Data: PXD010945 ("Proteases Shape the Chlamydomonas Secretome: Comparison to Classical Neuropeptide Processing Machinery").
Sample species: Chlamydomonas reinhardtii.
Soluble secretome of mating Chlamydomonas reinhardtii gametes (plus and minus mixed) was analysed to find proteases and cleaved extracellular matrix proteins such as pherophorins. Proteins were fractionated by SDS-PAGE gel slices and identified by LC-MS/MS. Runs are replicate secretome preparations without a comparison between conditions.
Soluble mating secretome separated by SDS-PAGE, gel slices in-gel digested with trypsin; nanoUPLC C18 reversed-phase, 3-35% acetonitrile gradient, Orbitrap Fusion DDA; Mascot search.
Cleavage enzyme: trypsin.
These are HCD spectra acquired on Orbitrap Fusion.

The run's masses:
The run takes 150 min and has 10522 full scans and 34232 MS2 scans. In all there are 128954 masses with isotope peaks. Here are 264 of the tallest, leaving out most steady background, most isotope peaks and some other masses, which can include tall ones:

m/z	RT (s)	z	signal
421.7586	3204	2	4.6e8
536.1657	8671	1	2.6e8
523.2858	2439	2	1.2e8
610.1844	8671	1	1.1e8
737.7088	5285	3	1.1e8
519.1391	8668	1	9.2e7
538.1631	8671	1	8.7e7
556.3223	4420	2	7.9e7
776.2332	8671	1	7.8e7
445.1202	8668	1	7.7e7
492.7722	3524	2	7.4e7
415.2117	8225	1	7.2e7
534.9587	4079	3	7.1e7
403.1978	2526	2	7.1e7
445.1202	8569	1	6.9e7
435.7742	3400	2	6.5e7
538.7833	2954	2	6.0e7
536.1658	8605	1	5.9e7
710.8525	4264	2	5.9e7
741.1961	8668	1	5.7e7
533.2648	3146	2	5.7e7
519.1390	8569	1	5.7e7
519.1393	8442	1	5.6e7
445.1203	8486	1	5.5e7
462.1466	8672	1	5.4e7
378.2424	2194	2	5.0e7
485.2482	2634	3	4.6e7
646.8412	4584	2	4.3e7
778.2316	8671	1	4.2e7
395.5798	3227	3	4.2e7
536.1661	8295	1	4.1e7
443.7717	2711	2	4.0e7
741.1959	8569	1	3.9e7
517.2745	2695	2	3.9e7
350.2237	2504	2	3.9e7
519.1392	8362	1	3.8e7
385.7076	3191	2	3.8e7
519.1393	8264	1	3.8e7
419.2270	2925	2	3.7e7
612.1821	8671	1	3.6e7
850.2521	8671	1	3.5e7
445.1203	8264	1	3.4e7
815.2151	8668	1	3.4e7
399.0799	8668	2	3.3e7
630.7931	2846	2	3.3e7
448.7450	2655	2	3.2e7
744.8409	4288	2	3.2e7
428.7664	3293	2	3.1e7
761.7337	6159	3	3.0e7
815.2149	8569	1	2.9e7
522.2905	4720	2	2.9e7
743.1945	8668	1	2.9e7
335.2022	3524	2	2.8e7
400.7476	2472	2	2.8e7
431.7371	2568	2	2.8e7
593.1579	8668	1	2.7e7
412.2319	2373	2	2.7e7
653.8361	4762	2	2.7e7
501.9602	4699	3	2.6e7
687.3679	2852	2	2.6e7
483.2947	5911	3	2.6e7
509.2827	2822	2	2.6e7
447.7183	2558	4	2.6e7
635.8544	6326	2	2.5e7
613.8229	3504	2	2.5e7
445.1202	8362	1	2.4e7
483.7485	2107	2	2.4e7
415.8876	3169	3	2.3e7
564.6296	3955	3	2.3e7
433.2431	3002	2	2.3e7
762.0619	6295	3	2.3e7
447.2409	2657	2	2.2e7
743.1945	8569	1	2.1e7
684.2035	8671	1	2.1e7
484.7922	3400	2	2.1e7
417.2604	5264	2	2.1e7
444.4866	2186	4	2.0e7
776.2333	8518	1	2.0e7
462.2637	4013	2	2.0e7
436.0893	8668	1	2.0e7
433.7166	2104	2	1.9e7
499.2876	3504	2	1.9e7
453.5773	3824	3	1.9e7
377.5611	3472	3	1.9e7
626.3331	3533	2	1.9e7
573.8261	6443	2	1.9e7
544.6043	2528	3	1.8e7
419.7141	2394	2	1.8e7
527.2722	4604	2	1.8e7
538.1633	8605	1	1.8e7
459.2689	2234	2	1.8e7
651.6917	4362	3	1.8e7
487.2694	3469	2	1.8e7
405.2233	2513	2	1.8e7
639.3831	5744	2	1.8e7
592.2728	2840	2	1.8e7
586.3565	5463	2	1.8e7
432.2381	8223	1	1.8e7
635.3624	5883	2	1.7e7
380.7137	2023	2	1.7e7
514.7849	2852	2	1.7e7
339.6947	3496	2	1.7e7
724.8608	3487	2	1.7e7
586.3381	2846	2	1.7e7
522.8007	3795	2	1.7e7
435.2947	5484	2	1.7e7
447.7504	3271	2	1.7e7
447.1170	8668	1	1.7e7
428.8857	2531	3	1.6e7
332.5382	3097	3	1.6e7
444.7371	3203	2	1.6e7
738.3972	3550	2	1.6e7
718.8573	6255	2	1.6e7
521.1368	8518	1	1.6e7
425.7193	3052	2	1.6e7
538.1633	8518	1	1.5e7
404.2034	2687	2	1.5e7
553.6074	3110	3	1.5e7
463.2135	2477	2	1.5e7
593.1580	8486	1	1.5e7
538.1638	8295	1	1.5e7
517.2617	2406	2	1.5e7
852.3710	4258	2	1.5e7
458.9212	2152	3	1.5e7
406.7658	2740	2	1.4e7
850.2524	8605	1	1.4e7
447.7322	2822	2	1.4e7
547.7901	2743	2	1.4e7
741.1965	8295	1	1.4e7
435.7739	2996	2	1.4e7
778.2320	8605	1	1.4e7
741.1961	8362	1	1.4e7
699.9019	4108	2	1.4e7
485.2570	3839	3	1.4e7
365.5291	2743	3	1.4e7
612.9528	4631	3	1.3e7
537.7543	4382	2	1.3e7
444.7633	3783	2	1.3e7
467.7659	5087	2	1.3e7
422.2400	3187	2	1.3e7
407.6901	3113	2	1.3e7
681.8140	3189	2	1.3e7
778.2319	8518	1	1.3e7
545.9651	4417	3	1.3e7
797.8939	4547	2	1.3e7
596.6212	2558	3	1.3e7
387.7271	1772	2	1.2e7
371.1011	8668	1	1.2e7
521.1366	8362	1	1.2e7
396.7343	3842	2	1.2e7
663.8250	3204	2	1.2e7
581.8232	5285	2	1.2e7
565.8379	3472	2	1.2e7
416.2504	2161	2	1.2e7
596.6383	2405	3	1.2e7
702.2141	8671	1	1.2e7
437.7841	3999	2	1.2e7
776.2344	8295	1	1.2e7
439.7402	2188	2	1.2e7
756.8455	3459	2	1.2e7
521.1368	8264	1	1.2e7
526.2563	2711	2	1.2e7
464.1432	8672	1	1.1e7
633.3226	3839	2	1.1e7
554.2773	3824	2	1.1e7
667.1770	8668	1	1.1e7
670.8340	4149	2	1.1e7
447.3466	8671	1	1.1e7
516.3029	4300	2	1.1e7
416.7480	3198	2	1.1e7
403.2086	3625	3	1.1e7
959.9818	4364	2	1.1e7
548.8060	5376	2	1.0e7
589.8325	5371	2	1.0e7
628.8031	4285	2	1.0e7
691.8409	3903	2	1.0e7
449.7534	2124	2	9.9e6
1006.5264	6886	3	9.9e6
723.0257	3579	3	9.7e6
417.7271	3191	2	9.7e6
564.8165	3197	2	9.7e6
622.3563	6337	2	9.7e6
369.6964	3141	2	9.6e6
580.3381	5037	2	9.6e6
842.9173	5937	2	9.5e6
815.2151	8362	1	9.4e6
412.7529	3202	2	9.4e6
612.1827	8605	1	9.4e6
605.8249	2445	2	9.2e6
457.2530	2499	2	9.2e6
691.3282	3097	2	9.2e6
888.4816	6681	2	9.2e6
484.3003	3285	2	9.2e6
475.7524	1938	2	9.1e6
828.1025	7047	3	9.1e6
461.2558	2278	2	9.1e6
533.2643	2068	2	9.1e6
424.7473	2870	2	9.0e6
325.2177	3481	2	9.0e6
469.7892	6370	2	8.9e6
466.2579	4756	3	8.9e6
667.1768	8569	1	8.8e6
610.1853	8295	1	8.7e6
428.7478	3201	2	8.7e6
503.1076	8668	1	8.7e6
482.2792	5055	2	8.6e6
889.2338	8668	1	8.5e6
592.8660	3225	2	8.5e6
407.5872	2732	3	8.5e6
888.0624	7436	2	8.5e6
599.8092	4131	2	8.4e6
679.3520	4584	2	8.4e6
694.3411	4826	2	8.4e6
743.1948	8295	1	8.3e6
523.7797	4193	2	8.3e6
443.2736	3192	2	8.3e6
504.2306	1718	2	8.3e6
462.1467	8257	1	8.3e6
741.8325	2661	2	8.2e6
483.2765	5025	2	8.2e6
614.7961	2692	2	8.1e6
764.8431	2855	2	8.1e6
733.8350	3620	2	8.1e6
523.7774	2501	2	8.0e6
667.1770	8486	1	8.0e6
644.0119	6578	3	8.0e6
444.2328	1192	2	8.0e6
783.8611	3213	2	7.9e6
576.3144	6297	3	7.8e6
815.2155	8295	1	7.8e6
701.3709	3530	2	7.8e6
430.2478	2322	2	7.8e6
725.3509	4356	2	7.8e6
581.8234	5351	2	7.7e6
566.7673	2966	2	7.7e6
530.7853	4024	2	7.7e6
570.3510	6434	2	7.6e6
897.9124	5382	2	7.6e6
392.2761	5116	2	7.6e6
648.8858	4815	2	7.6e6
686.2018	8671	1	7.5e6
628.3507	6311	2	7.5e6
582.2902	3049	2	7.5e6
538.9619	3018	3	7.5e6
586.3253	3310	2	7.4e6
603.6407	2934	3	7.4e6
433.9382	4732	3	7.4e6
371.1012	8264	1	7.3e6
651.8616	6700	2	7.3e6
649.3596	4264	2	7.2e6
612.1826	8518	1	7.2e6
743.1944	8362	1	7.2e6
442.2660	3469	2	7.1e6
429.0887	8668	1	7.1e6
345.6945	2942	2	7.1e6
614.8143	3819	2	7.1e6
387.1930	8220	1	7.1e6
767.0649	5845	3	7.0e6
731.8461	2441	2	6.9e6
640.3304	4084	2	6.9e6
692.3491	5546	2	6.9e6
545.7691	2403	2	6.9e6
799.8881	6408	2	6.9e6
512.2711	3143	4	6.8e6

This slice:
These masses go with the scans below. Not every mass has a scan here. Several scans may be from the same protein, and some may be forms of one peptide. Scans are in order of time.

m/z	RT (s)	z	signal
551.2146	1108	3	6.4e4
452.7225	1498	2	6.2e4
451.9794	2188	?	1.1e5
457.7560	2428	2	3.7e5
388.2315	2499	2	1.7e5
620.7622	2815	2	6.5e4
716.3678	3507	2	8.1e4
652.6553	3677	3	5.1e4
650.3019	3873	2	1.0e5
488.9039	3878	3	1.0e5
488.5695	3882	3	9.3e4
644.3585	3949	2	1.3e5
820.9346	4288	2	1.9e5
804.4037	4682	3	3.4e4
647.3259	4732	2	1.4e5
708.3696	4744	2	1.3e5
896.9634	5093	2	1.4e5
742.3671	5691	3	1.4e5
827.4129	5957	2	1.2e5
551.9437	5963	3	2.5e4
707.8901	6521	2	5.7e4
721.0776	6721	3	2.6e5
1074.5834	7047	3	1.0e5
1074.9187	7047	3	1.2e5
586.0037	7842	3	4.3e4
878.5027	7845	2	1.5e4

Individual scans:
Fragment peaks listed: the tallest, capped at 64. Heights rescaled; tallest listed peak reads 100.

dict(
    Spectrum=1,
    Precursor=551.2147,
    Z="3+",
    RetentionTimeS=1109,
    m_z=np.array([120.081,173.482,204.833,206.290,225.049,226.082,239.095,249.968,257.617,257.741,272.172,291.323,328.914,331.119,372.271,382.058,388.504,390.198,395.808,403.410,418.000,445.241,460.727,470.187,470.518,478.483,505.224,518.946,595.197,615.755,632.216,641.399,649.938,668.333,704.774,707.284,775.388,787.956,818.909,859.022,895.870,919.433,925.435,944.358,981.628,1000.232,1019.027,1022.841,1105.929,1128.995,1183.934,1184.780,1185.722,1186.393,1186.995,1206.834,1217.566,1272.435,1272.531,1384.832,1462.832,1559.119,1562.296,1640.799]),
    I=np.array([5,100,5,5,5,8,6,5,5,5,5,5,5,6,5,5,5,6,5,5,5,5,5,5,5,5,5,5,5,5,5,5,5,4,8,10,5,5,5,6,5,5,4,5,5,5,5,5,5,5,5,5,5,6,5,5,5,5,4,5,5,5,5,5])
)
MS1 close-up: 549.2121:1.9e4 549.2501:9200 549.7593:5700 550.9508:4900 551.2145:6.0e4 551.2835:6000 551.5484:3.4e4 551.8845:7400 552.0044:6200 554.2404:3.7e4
Peak labels: 120.081 F immonium, 226.082 b2-H2O+, 390.198 y3+, 470.187 y11+++, 470.518 y11+++ isotope, 505.224 y4+, 615.755 y10-H2O++, 704.774 y11++, 707.284 y6+
Proposed sequence: ENC(+57.02)QHFEDSDENK - fairly confident
Source protein: ADP-ribosylation factor-like protein 2-binding protein (CHLRE_19g751247v5, A0A2K3CNH1)

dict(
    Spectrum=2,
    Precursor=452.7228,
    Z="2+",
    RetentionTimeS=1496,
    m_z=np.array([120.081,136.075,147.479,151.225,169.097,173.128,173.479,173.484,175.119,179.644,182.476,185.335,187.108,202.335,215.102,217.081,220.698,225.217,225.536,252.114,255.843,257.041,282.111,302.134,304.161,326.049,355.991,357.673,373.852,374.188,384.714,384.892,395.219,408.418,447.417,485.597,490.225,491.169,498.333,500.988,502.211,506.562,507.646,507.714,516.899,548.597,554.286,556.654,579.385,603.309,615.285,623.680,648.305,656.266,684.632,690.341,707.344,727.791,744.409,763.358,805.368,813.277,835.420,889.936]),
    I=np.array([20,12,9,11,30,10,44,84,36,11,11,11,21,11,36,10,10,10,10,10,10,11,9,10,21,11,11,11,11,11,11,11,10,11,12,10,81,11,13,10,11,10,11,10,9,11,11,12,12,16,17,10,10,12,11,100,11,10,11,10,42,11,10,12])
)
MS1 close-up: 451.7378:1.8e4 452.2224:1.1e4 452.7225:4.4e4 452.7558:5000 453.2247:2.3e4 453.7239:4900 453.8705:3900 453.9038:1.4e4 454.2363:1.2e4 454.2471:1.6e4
Peak labels: 175.119 y1+, 187.108 a2+, 215.102 b2+, 302.134 b3+, 304.161 y2+, 490.225 y4+, 603.309 y5+, 690.341 y6+, 805.368 y7+
Proposed sequence: VDSLGEER - confident
Source protein: 2-C-methyl-D-erythritol 2,4-cyclodiphosphate synthase (CHLRE_12g503550v5, A8IJL3)

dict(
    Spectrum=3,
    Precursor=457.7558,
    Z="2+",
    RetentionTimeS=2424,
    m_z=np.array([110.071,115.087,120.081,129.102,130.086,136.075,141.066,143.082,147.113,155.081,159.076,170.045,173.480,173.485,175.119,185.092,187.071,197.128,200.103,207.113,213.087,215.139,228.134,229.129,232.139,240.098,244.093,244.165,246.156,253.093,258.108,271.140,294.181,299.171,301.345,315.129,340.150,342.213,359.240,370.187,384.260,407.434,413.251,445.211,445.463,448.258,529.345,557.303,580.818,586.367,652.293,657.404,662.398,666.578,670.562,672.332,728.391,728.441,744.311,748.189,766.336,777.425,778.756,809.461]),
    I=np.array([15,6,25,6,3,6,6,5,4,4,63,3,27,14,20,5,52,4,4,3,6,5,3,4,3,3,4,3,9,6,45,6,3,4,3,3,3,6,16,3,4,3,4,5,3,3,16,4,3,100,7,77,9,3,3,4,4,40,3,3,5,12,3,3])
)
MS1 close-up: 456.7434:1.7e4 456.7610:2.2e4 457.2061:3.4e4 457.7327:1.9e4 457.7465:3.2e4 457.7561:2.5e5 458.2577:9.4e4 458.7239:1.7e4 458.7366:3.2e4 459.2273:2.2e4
Peak labels: 115.087 int(AA-CO), 143.082 int(AA), 159.076 a2+, 175.119 y1+, 187.071 b2+, 200.103 int(AAG), 228.134 int(GAV), 229.129 y2-NH3+, 240.098 b3-H2O+, 246.156 y2+, 258.108 b3+, 271.140 int(AAAG), 299.171 int(AGAV), 342.213 y3-NH3+, 359.240 y3+, 529.345 y5+, 586.367 y6+, 657.404 y7+, 728.441 y8+
Proposed sequence: DAAAGAVLAR - confident
Source protein: AAA+ ATPase domain-containing protein (CHLRE_13g603225v5, A0A2K3D1A4)

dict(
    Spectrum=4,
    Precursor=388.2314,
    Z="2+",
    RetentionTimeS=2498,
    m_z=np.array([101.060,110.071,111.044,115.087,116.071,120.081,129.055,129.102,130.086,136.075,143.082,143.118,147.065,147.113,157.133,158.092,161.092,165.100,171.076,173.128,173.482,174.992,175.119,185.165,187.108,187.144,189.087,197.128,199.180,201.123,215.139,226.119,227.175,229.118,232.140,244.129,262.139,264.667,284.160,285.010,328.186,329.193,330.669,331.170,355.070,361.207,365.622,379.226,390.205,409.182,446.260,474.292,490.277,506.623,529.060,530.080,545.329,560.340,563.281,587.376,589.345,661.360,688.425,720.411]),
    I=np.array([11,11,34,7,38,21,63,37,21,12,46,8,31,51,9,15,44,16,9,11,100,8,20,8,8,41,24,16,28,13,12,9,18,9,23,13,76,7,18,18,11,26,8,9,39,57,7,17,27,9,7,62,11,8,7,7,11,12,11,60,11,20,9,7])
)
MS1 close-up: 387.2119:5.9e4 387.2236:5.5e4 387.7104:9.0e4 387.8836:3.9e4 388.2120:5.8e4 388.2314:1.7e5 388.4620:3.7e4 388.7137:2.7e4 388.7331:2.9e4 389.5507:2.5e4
Peak labels: 129.102 y1-H2O+, 130.086 y1-NH3+, 147.113 y1+, 161.092 a2+, 171.076 b2-H2O+, 189.087 b2+, 244.129 y2-H2O+, 262.139 y2+, 284.160 b3-H2O+, 328.186 int(LVD), 361.207 y3+, 379.226 prec-H2O++, 474.292 y4+, 587.376 y5+, 688.425 y6+
Proposed sequence: STLLVDK - confident
Source protein: Geranylgeranyl transferase type-2 subunit beta (CHLRE_01g053500v5, A8HNP3)

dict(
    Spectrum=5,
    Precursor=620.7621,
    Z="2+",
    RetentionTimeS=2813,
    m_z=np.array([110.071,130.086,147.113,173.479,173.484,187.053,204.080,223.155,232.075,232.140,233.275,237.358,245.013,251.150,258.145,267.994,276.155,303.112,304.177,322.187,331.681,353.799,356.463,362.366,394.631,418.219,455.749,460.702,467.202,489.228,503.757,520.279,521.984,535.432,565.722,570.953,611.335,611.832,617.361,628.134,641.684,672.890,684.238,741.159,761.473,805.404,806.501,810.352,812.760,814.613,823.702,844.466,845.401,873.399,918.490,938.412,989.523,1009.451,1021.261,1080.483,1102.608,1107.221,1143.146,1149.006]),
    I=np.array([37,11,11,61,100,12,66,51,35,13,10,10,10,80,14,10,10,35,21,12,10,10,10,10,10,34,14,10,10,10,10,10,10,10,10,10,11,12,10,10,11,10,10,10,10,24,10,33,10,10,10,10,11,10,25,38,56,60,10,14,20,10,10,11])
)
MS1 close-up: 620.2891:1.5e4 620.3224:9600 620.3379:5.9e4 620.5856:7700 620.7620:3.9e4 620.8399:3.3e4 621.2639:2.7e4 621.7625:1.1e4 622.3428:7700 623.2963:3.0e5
Peak labels: 204.080 a2+, 232.075 b2+, 232.140 y2+, 303.112 b3+, 418.219 y3+, 460.702 y7-H2O++, 810.352 y6+, 938.412 y7+, 1009.451 y8+, 1080.483 y9+
Proposed sequence: C(+57.02)AAQNYDWGR - confident
Source protein: Mannose-6-phosphate isomerase (CHLRE_02g147650v5, A0A2K3E3M9)
Likely co-fragmented peptide: HLALSTNNIEK (2+, m/z 620.34): 147.113 y1+, 251.150 b2+, 276.155 y2+, 322.187 b3+, 805.404 y7+, 918.490 y8+, 989.523 y9+, 1102.608 y10+

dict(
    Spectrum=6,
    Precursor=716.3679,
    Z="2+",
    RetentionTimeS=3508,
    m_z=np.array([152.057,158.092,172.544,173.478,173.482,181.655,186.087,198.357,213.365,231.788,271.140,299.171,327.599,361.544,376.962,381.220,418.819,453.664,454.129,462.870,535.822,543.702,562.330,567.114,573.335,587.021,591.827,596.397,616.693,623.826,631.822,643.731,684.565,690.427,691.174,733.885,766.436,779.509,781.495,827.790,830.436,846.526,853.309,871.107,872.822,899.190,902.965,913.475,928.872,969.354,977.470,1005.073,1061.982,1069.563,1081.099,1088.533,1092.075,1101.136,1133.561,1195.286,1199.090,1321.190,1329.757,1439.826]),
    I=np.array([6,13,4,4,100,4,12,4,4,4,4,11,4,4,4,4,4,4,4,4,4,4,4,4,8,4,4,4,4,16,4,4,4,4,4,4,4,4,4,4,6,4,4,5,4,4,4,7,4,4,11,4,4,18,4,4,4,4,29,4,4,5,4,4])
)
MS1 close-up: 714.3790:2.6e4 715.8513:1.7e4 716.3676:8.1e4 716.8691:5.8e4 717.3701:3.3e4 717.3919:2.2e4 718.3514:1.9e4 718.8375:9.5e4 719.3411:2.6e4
Peak labels: 158.092 a2+, 186.087 b2+, 299.171 b3+, 573.335 y5+, 591.827 y11-CH4SO++, 623.826 y11++, 830.436 y7+, 913.475 y8-CH4SO+, 977.470 y8+, 1069.563 y10-CH4SO+, 1133.561 y10+
Proposed sequence: NAIGVM(+15.99)QEGLVER - fairly confident
Source protein: AAA+ ATPase domain-containing protein (CHLRE_13g603225v5, A0A2K3D1A4)

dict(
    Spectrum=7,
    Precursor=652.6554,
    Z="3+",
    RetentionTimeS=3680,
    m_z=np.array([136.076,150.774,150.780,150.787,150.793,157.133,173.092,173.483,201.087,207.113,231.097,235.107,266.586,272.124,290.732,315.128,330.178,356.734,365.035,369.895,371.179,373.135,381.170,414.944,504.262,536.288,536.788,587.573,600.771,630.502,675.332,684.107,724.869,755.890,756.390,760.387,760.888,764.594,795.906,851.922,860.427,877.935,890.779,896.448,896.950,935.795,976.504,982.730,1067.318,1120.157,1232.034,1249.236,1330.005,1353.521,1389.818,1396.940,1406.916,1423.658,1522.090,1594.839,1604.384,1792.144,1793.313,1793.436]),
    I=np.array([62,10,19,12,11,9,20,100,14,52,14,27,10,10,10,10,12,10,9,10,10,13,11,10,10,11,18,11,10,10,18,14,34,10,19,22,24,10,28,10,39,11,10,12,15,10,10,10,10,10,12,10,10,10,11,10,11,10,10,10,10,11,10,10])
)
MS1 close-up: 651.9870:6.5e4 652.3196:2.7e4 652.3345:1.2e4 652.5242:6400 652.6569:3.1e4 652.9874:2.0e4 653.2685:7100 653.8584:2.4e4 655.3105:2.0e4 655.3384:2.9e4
Peak labels: -
Proposed sequence: not identified

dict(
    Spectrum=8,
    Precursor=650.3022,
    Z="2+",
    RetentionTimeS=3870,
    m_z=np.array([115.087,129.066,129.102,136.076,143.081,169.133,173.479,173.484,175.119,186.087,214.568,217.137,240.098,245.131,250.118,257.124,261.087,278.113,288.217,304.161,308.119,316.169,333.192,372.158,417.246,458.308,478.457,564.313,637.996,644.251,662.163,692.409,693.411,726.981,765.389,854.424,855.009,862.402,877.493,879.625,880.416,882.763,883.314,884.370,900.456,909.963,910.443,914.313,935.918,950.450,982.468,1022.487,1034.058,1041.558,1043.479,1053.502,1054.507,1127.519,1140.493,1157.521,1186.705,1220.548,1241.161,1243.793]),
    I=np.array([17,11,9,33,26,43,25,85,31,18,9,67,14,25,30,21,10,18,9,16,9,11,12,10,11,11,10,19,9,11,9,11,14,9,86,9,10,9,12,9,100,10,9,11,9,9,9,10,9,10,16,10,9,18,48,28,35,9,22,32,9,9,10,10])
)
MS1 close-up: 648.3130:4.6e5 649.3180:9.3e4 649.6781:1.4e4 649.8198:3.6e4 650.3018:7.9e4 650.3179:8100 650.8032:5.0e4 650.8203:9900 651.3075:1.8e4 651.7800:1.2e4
Peak labels: 115.087 a2+, 136.076 Y immonium, 143.081 b2+, 175.119 y1+, 240.098 b3-NH3+, 257.124 b3+, 304.161 y2+, 417.246 y3+, 564.313 y4+, 765.389 y6+, 862.402 y7-H2O+, 880.416 y7+, 1043.479 y8+, 1140.493 y9-NH3+, 1157.521 y9+
Proposed sequence: AANYDSNFLER - confident
Source protein: AAA+ ATPase domain-containing protein (CHLRE_13g603225v5, A0A2K3D1A4)

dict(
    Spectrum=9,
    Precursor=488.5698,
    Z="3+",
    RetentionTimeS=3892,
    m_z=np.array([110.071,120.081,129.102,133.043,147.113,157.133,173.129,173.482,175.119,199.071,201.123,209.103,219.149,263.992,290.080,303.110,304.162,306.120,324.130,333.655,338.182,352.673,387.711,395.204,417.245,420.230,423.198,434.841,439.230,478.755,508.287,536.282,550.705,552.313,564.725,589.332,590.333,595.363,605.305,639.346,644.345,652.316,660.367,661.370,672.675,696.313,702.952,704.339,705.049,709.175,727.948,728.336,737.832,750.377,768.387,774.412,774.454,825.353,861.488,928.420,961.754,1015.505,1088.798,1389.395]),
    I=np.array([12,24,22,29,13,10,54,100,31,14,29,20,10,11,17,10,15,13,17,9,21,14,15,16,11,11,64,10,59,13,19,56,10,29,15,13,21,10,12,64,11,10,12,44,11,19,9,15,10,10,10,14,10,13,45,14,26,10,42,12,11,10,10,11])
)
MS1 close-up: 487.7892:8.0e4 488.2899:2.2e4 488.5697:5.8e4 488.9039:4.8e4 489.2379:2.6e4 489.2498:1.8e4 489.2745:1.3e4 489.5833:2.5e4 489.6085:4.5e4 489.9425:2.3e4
Peak labels: 110.071 H immonium, 133.043 C(cam) immonium, 175.119 y1+, 209.103 b2+, 306.120 b3-H2O+, 324.130 b3+, 338.182 y2+, 395.204 a4+, 423.198 b4+, 439.230 y3+, 508.287 a5+, 536.282 b5+, 552.313 y4+, 639.346 y5+, 696.313 b6+, 750.377 y6-H2O+, 768.387 y6+, 825.353 b7+, 928.420 y7+
Proposed sequence: HADVLC(+57.02)ESLTYR - confident
Source protein: Mannose-6-phosphate isomerase (CHLRE_02g147650v5, A0A2K3E3M9)

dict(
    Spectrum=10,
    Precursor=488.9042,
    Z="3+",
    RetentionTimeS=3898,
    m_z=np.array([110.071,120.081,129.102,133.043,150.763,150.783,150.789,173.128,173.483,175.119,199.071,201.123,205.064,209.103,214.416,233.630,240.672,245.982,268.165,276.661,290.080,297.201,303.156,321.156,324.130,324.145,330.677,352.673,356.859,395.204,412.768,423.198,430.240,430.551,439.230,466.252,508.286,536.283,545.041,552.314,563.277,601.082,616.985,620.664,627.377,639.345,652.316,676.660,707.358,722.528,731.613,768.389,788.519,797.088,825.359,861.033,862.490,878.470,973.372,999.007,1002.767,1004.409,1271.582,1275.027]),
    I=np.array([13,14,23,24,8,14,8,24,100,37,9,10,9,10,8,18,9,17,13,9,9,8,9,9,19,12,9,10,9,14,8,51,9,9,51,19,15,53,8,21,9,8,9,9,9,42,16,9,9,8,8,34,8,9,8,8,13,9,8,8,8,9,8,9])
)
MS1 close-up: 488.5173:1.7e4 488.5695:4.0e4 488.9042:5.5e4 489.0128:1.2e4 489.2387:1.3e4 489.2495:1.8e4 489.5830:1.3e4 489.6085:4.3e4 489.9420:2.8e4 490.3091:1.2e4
Peak labels: 110.071 H immonium, 133.043 C(cam) immonium, 175.119 y1+, 209.103 b2+, 276.661 y4++, 321.156 y2-NH3+, 324.130 b3+, 395.204 a4+, 423.198 b4+, 439.230 y3+, 508.286 a5+, 536.283 b5+, 552.314 y4+, 639.345 y5+, 768.389 y6+, 825.359 b7+, 1271.582 b11-H2O+
Proposed sequence: HADVLC(+57.02)ESLTYR as its M+1 isotope - confident
Source protein: Mannose-6-phosphate isomerase (CHLRE_02g147650v5, A0A2K3E3M9)

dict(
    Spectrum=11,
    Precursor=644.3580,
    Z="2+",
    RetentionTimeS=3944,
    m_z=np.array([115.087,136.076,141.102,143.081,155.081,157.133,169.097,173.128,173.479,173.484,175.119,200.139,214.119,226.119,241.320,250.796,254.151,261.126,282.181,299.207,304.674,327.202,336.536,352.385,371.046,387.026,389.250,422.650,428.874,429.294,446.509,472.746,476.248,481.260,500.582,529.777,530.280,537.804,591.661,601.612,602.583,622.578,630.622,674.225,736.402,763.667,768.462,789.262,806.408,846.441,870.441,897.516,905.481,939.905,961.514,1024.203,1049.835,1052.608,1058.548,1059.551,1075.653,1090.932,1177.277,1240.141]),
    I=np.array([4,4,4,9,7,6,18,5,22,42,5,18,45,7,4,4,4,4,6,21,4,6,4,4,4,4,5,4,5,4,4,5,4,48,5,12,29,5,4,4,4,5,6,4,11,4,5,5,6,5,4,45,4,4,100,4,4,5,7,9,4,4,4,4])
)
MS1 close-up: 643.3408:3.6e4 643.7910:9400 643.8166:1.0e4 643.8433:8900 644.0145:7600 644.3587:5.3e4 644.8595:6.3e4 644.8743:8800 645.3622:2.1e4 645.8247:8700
Peak labels: 115.087 a2+, 143.081 b2+, 175.119 y1+, 214.119 b3+, 282.181 int(AIP), 299.207 a4+, 327.202 b4+, 389.250 y3+, 472.746 y8-NH3++, 481.260 y8++, 537.804 y9++, 736.402 y6+, 897.516 y8-CH4SO+, 961.514 y8+
Proposed sequence: AAAIPQSM(+15.99)LLTR - confident
Source protein: AAA+ ATPase domain-containing protein (CHLRE_13g603225v5, A0A2K3D1A4)

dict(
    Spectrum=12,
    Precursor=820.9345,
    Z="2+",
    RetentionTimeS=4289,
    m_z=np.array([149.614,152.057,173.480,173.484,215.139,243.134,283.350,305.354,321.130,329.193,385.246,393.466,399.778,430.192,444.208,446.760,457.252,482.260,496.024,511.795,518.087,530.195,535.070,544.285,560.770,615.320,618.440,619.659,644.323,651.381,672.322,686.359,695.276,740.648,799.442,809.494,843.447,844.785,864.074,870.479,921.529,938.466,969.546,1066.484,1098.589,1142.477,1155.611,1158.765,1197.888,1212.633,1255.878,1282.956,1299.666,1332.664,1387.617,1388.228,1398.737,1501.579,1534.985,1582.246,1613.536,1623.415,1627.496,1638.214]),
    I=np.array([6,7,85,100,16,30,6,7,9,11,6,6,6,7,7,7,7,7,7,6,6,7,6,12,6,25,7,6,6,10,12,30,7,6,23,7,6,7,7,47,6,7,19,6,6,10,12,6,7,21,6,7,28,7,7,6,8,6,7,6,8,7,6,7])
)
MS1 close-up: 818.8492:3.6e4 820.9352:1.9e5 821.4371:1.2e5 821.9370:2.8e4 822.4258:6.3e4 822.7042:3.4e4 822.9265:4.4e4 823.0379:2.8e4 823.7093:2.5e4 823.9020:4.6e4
Peak labels: 215.139 a2+, 243.134 b2+, 329.193 y3+, 457.252 y4+, 544.285 y5+, 615.320 y6+, 644.323 a7+, 672.322 b7+, 686.359 y7+, 799.442 y8+, 870.479 y9+, 969.546 y10+, 1098.589 y11+, 1155.611 y12+, 1212.633 y13+, 1299.666 y14+, 1398.737 y15+
Proposed sequence: LEVSGGEVALAASQGPR - confident
Source protein: Mannose-6-phosphate isomerase (CHLRE_02g147650v5, A0A2K3E3M9)

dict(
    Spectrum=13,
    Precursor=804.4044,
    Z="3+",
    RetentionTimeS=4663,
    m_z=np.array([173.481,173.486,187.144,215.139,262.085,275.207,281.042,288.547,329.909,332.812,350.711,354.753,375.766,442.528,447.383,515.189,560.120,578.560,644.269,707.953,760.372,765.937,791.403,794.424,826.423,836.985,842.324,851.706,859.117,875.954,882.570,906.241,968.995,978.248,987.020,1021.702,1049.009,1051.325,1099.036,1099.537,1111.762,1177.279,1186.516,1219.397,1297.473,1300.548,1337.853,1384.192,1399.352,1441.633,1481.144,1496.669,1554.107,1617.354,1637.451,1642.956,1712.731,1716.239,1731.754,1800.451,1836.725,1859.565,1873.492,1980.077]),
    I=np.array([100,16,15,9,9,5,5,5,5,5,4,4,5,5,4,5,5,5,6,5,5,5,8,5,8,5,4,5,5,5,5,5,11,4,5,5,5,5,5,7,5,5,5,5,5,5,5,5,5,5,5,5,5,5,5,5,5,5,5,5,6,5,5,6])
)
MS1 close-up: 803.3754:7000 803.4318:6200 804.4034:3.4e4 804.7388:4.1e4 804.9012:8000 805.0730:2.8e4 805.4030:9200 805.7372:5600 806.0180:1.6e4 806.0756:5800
Peak labels: 187.144 a2+, 215.139 b2+, 275.207 y2+, 644.269 b6-NH3+, 760.372 b7+, 794.424 y16-CH4SO++, 826.423 y16++, 875.954 y17++, 1099.036 y21++, 1099.537 y21++ isotope
Proposed sequence: TITC(+57.02)NAVAPGFIASDM(+15.99)TAAIDKK - tentative
Source protein: 3-oxoacyl-[acyl-carrier-protein] reductase (CHLRE_03g172000v5, Q84X75), if the peptide is right

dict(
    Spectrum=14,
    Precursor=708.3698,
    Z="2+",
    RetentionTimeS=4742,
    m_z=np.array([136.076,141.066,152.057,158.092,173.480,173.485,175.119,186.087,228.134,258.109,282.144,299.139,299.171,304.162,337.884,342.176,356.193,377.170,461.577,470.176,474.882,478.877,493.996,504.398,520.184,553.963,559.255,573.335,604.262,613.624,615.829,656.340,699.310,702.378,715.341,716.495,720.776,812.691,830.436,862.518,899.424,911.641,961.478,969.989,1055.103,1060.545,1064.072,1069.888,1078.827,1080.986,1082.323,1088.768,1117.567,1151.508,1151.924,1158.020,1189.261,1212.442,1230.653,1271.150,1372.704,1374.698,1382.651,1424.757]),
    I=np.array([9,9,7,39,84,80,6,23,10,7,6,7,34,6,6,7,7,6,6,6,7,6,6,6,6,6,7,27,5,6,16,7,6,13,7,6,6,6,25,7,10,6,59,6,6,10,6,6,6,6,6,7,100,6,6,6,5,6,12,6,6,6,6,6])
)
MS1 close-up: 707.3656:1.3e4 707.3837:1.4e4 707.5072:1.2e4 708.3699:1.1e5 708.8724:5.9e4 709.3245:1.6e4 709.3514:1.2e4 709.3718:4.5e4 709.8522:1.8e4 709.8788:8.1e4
Against scan 6, this peptide measures about 16.00 Da lighter. Shared peaks include scan 6's b2+, b3+, y5+ and y7+. Shifted by that mass, divided by the ion's charge: that scan's y8+ to 961.478, y10+ to 1117.567, y11++ to 615.829.
Peak labels: 158.092 a2+, 175.119 y1+, 186.087 b2+, 258.109 int(QE), 282.144 b3-NH3+, 299.171 b3+, 304.162 y2+, 356.193 b4+, 573.335 y5+, 615.829 y11++, 702.378 y6+, 830.436 y7+, 961.478 y8+, 1060.545 y9+, 1117.567 y10+, 1230.653 y11+
Proposed sequence: NAIGVMQEGLVER - confident
Source protein: AAA+ ATPase domain-containing protein (CHLRE_13g603225v5, A0A2K3D1A4)

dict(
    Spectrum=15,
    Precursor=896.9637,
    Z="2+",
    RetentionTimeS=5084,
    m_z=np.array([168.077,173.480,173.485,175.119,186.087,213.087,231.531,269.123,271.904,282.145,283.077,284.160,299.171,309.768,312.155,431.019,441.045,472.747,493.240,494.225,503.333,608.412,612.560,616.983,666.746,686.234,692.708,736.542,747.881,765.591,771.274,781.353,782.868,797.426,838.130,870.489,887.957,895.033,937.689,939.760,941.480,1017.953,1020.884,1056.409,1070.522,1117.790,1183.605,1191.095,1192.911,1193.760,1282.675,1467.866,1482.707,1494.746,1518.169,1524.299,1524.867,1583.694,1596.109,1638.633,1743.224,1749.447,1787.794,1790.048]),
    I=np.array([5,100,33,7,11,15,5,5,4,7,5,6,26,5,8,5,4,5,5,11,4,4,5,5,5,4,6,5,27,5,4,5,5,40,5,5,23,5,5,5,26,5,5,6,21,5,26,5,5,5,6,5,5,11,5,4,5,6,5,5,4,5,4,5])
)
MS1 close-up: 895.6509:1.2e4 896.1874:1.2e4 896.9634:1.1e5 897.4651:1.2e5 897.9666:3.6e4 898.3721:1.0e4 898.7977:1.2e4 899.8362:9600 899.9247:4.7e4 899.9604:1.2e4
Peak labels: 168.077 b2-H2O+, 175.119 y1+, 186.087 b2+, 213.087 int(PD), 269.123 int(GPGG), 282.145 b3-NH3+, 299.171 b3+, 312.155 int(PDV), 493.240 b5-H2O+, 494.225 b5-NH3+, 747.881 y16++, 797.426 y9+, 887.957 prec-H2O++, 941.480 y11+, 1070.522 y12+, 1183.605 y13+, 1282.675 y14+, 1494.746 y16+
Proposed sequence: QGLPDVLEGSPAGPGGSVR - fairly confident
Source protein: Mannose-6-phosphate isomerase (CHLRE_02g147650v5, A0A2K3E3M9)

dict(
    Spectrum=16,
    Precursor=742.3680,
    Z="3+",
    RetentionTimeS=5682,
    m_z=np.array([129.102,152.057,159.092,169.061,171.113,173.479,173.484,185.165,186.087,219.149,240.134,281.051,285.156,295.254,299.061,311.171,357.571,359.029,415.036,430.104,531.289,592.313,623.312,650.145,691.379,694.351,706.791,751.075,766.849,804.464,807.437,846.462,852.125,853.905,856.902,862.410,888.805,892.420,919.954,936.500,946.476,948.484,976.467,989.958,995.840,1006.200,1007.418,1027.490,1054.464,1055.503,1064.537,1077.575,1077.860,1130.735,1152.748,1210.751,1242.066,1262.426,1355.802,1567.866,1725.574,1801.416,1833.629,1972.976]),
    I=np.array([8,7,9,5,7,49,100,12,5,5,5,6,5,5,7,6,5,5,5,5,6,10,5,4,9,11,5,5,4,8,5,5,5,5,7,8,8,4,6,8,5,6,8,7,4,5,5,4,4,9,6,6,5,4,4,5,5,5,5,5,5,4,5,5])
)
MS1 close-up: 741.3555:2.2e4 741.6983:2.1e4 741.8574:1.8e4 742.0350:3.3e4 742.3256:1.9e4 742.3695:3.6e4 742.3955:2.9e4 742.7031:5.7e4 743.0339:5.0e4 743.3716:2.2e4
Peak labels: -
Proposed sequence: none found

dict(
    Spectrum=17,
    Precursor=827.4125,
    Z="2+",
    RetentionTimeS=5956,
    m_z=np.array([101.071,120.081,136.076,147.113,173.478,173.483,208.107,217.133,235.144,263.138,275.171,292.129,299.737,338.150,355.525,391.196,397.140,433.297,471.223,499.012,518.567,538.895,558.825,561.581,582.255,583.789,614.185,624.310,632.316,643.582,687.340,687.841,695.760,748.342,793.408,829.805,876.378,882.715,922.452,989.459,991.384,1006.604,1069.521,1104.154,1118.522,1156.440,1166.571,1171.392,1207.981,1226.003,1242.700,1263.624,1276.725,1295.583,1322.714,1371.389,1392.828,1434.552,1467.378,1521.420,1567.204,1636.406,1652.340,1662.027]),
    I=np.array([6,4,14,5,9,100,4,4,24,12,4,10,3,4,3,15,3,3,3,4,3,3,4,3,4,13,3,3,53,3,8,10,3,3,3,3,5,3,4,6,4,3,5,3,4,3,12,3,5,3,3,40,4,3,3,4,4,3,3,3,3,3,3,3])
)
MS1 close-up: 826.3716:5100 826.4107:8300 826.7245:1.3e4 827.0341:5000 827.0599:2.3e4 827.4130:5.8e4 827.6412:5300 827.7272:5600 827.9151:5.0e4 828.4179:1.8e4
Peak labels: 101.071 Q immonium, 120.081 F immonium, 136.076 Y immonium, 147.113 y1+, 235.144 a2+, 263.138 b2+, 275.171 y2+, 292.129 int(YQ), 391.196 b3+, 471.223 b4-NH3+, 583.789 y9++, 632.316 y10++, 687.340 y11-H2O++, 687.841 y11-H2O++ isotope, 793.408 y6+, 922.452 y7+, 1069.521 y8+, 1166.571 y9+, 1263.624 y10+
Proposed sequence: VYQPPFEEFELQK - confident
Source protein: Mannose-6-phosphate isomerase (CHLRE_02g147650v5, A0A2K3E3M9)

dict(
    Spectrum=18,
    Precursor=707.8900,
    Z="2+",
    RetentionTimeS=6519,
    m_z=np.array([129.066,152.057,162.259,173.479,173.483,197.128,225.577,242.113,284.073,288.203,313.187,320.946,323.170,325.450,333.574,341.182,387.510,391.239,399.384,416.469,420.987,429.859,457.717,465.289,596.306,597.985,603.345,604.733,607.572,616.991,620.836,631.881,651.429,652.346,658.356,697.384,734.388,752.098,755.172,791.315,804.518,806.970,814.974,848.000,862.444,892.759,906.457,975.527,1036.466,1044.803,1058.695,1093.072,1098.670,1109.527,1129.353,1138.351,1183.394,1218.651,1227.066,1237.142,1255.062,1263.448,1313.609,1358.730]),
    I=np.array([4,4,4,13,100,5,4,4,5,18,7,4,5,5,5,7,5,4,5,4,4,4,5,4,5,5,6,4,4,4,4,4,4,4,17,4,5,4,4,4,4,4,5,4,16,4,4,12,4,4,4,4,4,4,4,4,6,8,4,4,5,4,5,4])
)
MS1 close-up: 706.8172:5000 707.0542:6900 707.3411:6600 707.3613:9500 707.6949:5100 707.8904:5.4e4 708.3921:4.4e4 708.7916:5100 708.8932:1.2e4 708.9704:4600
Peak labels: 197.128 b2+, 242.113 int(PGS), 288.203 y2+, 313.187 a4+, 323.170 b4-H2O+, 341.182 b4+, 603.345 y5+, 658.356 y12++, 734.388 y6+, 862.444 y7+, 975.527 y8+, 1218.651 y11+
Proposed sequence: VPGSVIQMVTDLR - confident
Source protein: AAA+ ATPase domain-containing protein (CHLRE_13g603225v5, A0A2K3D1A4)

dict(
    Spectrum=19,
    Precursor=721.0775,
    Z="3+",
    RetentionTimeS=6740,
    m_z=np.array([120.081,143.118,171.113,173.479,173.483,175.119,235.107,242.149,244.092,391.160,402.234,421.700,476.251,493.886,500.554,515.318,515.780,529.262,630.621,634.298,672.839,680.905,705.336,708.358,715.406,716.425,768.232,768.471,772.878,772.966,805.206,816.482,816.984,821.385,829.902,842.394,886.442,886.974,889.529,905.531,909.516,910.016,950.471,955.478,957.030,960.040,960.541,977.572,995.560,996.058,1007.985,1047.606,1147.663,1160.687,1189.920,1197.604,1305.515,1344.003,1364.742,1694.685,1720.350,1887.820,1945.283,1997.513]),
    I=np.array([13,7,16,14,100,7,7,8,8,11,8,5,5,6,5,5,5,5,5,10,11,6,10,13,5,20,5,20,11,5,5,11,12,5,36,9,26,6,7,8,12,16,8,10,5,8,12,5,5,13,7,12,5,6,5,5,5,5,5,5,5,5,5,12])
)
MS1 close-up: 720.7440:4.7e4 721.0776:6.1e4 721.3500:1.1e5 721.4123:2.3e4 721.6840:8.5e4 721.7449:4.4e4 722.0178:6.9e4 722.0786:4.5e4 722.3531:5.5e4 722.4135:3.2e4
Peak labels: 143.118 a2+, 171.113 b2+, 175.119 y1+, 242.149 b3+, 529.262 b6+, 680.905 y14++, 716.425 y15++, 768.471 y8+, 772.966 y16++, 816.482 y17++, 816.984 y17++ isotope, 905.531 y9+, 909.516 y19++, 910.016 y19++ isotope, 960.040 y20++, 960.541 y20++ isotope, 995.560 y21++, 996.058 y21++ isotope, 1047.606 y11+, 1160.687 y12+
Proposed sequence: VAATGESLASLLAAHPAALLGAR as its M+1 isotope - confident
Source protein: Mannose-6-phosphate isomerase (CHLRE_02g147650v5, A0A2K3E3M9)

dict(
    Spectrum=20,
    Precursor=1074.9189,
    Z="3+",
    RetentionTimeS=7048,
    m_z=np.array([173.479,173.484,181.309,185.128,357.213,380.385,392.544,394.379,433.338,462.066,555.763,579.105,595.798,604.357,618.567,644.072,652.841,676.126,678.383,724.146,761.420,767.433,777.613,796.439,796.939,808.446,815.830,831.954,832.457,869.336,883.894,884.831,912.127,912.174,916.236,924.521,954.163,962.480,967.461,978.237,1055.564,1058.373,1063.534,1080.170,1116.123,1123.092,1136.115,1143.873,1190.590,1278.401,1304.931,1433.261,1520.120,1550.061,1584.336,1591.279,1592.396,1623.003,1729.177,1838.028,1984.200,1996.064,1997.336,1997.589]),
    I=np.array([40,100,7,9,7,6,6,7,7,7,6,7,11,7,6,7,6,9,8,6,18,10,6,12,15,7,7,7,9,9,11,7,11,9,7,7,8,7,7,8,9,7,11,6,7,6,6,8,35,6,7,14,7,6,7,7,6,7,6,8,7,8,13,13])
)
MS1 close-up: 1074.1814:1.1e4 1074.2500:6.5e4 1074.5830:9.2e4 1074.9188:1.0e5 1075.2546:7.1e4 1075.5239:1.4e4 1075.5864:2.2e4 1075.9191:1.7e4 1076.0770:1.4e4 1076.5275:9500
Peak labels: 185.128 b2+, 357.213 b4+, 595.798 y13++, 678.383 b7-H2O+, 767.433 b8+, 1055.564 y23-H2O++, 1190.590 y13+
Proposed sequence: LAATPELAGLVGAEQVAALAALPAGAAGQDHPAAK as its M+2 isotope - tentative
Source protein: Mannose-6-phosphate isomerase (CHLRE_02g147650v5, A0A2K3E3M9), if the peptide is right

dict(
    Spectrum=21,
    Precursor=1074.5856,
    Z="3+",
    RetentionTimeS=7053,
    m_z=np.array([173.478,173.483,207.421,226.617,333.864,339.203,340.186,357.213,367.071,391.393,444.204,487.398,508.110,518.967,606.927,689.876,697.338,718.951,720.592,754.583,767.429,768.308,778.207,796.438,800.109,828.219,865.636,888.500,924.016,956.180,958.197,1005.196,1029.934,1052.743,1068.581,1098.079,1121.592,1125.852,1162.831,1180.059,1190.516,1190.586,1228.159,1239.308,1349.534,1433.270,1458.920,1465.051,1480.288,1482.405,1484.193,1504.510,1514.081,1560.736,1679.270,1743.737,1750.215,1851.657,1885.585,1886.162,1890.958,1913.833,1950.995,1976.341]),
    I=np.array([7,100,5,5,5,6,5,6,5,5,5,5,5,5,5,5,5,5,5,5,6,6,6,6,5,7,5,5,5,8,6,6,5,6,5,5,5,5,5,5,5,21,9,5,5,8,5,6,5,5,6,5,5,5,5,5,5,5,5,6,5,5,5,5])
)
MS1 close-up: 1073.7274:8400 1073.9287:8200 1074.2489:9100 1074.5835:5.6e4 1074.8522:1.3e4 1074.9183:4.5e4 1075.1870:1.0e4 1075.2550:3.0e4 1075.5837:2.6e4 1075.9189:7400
Peak labels: 339.203 b4-H2O+, 357.213 b4+, 767.429 b8+, 1068.581 prec-NH3+++, 1190.586 y13+
Proposed sequence: LAATPELAGLVGAEQVAALAALPAGAAGQDHPAAK as its M+1 isotope - tentative
Source protein: Mannose-6-phosphate isomerase (CHLRE_02g147650v5, A0A2K3E3M9), if the peptide is right

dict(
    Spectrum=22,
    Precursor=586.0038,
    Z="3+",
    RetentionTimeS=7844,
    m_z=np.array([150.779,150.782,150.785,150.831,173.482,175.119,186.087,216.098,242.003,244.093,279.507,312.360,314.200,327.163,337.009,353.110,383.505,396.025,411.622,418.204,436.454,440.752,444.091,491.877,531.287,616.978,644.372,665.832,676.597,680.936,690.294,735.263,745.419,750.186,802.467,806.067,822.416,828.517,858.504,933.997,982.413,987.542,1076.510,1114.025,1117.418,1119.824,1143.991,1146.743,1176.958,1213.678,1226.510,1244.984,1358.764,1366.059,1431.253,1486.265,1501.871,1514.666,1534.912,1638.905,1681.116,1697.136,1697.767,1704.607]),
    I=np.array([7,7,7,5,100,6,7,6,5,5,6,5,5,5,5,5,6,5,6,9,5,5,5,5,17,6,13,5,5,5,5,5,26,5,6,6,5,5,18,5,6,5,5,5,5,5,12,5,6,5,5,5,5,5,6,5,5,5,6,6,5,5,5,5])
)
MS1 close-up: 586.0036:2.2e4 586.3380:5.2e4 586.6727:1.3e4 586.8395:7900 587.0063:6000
Peak labels: 175.119 y1+, 186.087 b2+, 418.204 y3+, 531.287 y4+, 644.372 y5+, 745.419 y6+, 858.504 y7+
Proposed sequence: ANSAILNTLLTLINER - fairly confident
Source protein: AAA+ ATPase domain-containing protein (CHLRE_13g603225v5, A0A2K3D1A4)

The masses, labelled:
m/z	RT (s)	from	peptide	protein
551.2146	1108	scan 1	ENC(+57.02)QHFEDSDENK	ADP-ribosylation factor-like protein 2-binding protein (A0A2K3CNH1)
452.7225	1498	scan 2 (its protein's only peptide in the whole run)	VDSLGEER	2-C-methyl-D-erythritol 2,4-cyclodiphosphate synthase (A8IJL3) (rests on one peptide)
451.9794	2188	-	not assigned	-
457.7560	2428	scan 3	DAAAGAVLAR	AAA+ ATPase domain-containing protein (A0A2K3D1A4)
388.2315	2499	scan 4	STLLVDK	Geranylgeranyl transferase type-2 subunit beta (A8HNP3)
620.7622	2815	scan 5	C(+57.02)AAQNYDWGR	Mannose-6-phosphate isomerase (A0A2K3E3M9)
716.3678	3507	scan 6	NAIGVM(+15.99)QEGLVER	AAA+ ATPase domain-containing protein (A0A2K3D1A4)
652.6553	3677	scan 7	not assigned	-
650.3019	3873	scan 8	AANYDSNFLER	AAA+ ATPase domain-containing protein (A0A2K3D1A4)
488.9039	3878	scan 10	HADVLC(+57.02)ESLTYR as its M+1 isotope	Mannose-6-phosphate isomerase (A0A2K3E3M9)
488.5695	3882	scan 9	HADVLC(+57.02)ESLTYR	Mannose-6-phosphate isomerase (A0A2K3E3M9)
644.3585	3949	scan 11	AAAIPQSM(+15.99)LLTR	AAA+ ATPase domain-containing protein (A0A2K3D1A4)
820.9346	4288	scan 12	LEVSGGEVALAASQGPR	Mannose-6-phosphate isomerase (A0A2K3E3M9)
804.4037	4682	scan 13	TITC(+57.02)NAVAPGFIASDM(+15.99)TAAIDKK (uncertain)	3-oxoacyl-[acyl-carrier-protein] reductase (Q84X75), if the peptide is right
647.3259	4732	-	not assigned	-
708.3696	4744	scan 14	NAIGVMQEGLVER	AAA+ ATPase domain-containing protein (A0A2K3D1A4)
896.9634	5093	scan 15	QGLPDVLEGSPAGPGGSVR	Mannose-6-phosphate isomerase (A0A2K3E3M9)
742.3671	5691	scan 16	not assigned	-
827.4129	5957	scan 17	VYQPPFEEFELQK	Mannose-6-phosphate isomerase (A0A2K3E3M9)
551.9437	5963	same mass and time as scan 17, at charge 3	VYQPPFEEFELQK	Mannose-6-phosphate isomerase (A0A2K3E3M9)
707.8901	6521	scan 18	VPGSVIQMVTDLR	AAA+ ATPase domain-containing protein (A0A2K3D1A4)
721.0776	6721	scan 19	VAATGESLASLLAAHPAALLGAR as its M+1 isotope	Mannose-6-phosphate isomerase (A0A2K3E3M9)
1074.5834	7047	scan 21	LAATPELAGLVGAEQVAALAALPAGAAGQDHPAAK as its M+1 isotope (uncertain)	Mannose-6-phosphate isomerase (A0A2K3E3M9), if the peptide is right
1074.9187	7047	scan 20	LAATPELAGLVGAEQVAALAALPAGAAGQDHPAAK as its M+2 isotope (uncertain)	Mannose-6-phosphate isomerase (A0A2K3E3M9), if the peptide is right
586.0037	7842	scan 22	ANSAILNTLLTLINER	AAA+ ATPase domain-containing protein (A0A2K3D1A4)
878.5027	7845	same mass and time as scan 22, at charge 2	ANSAILNTLLTLINER	AAA+ ATPase domain-containing protein (A0A2K3D1A4)

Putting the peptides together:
- Scans 3, 6, 8, 11, 14, 18 and 22: 6 peptides of AAA+ ATPase domain-containing protein (CHLRE_13g603225v5, A0A2K3D1A4). These scans cover residues 57-67, 111-120, 127-139, 231-246, 317-328 and 344-356 of its 412 residues.
- Scans 5, 9, 10, 12, 15, 17 and 19: 6 peptides of Mannose-6-phosphate isomerase (CHLRE_02g147650v5, A0A2K3E3M9). These scans cover residues 6-15, 54-76 and 297-357 of its 450 residues. Scans 20 and 21 may belong here too.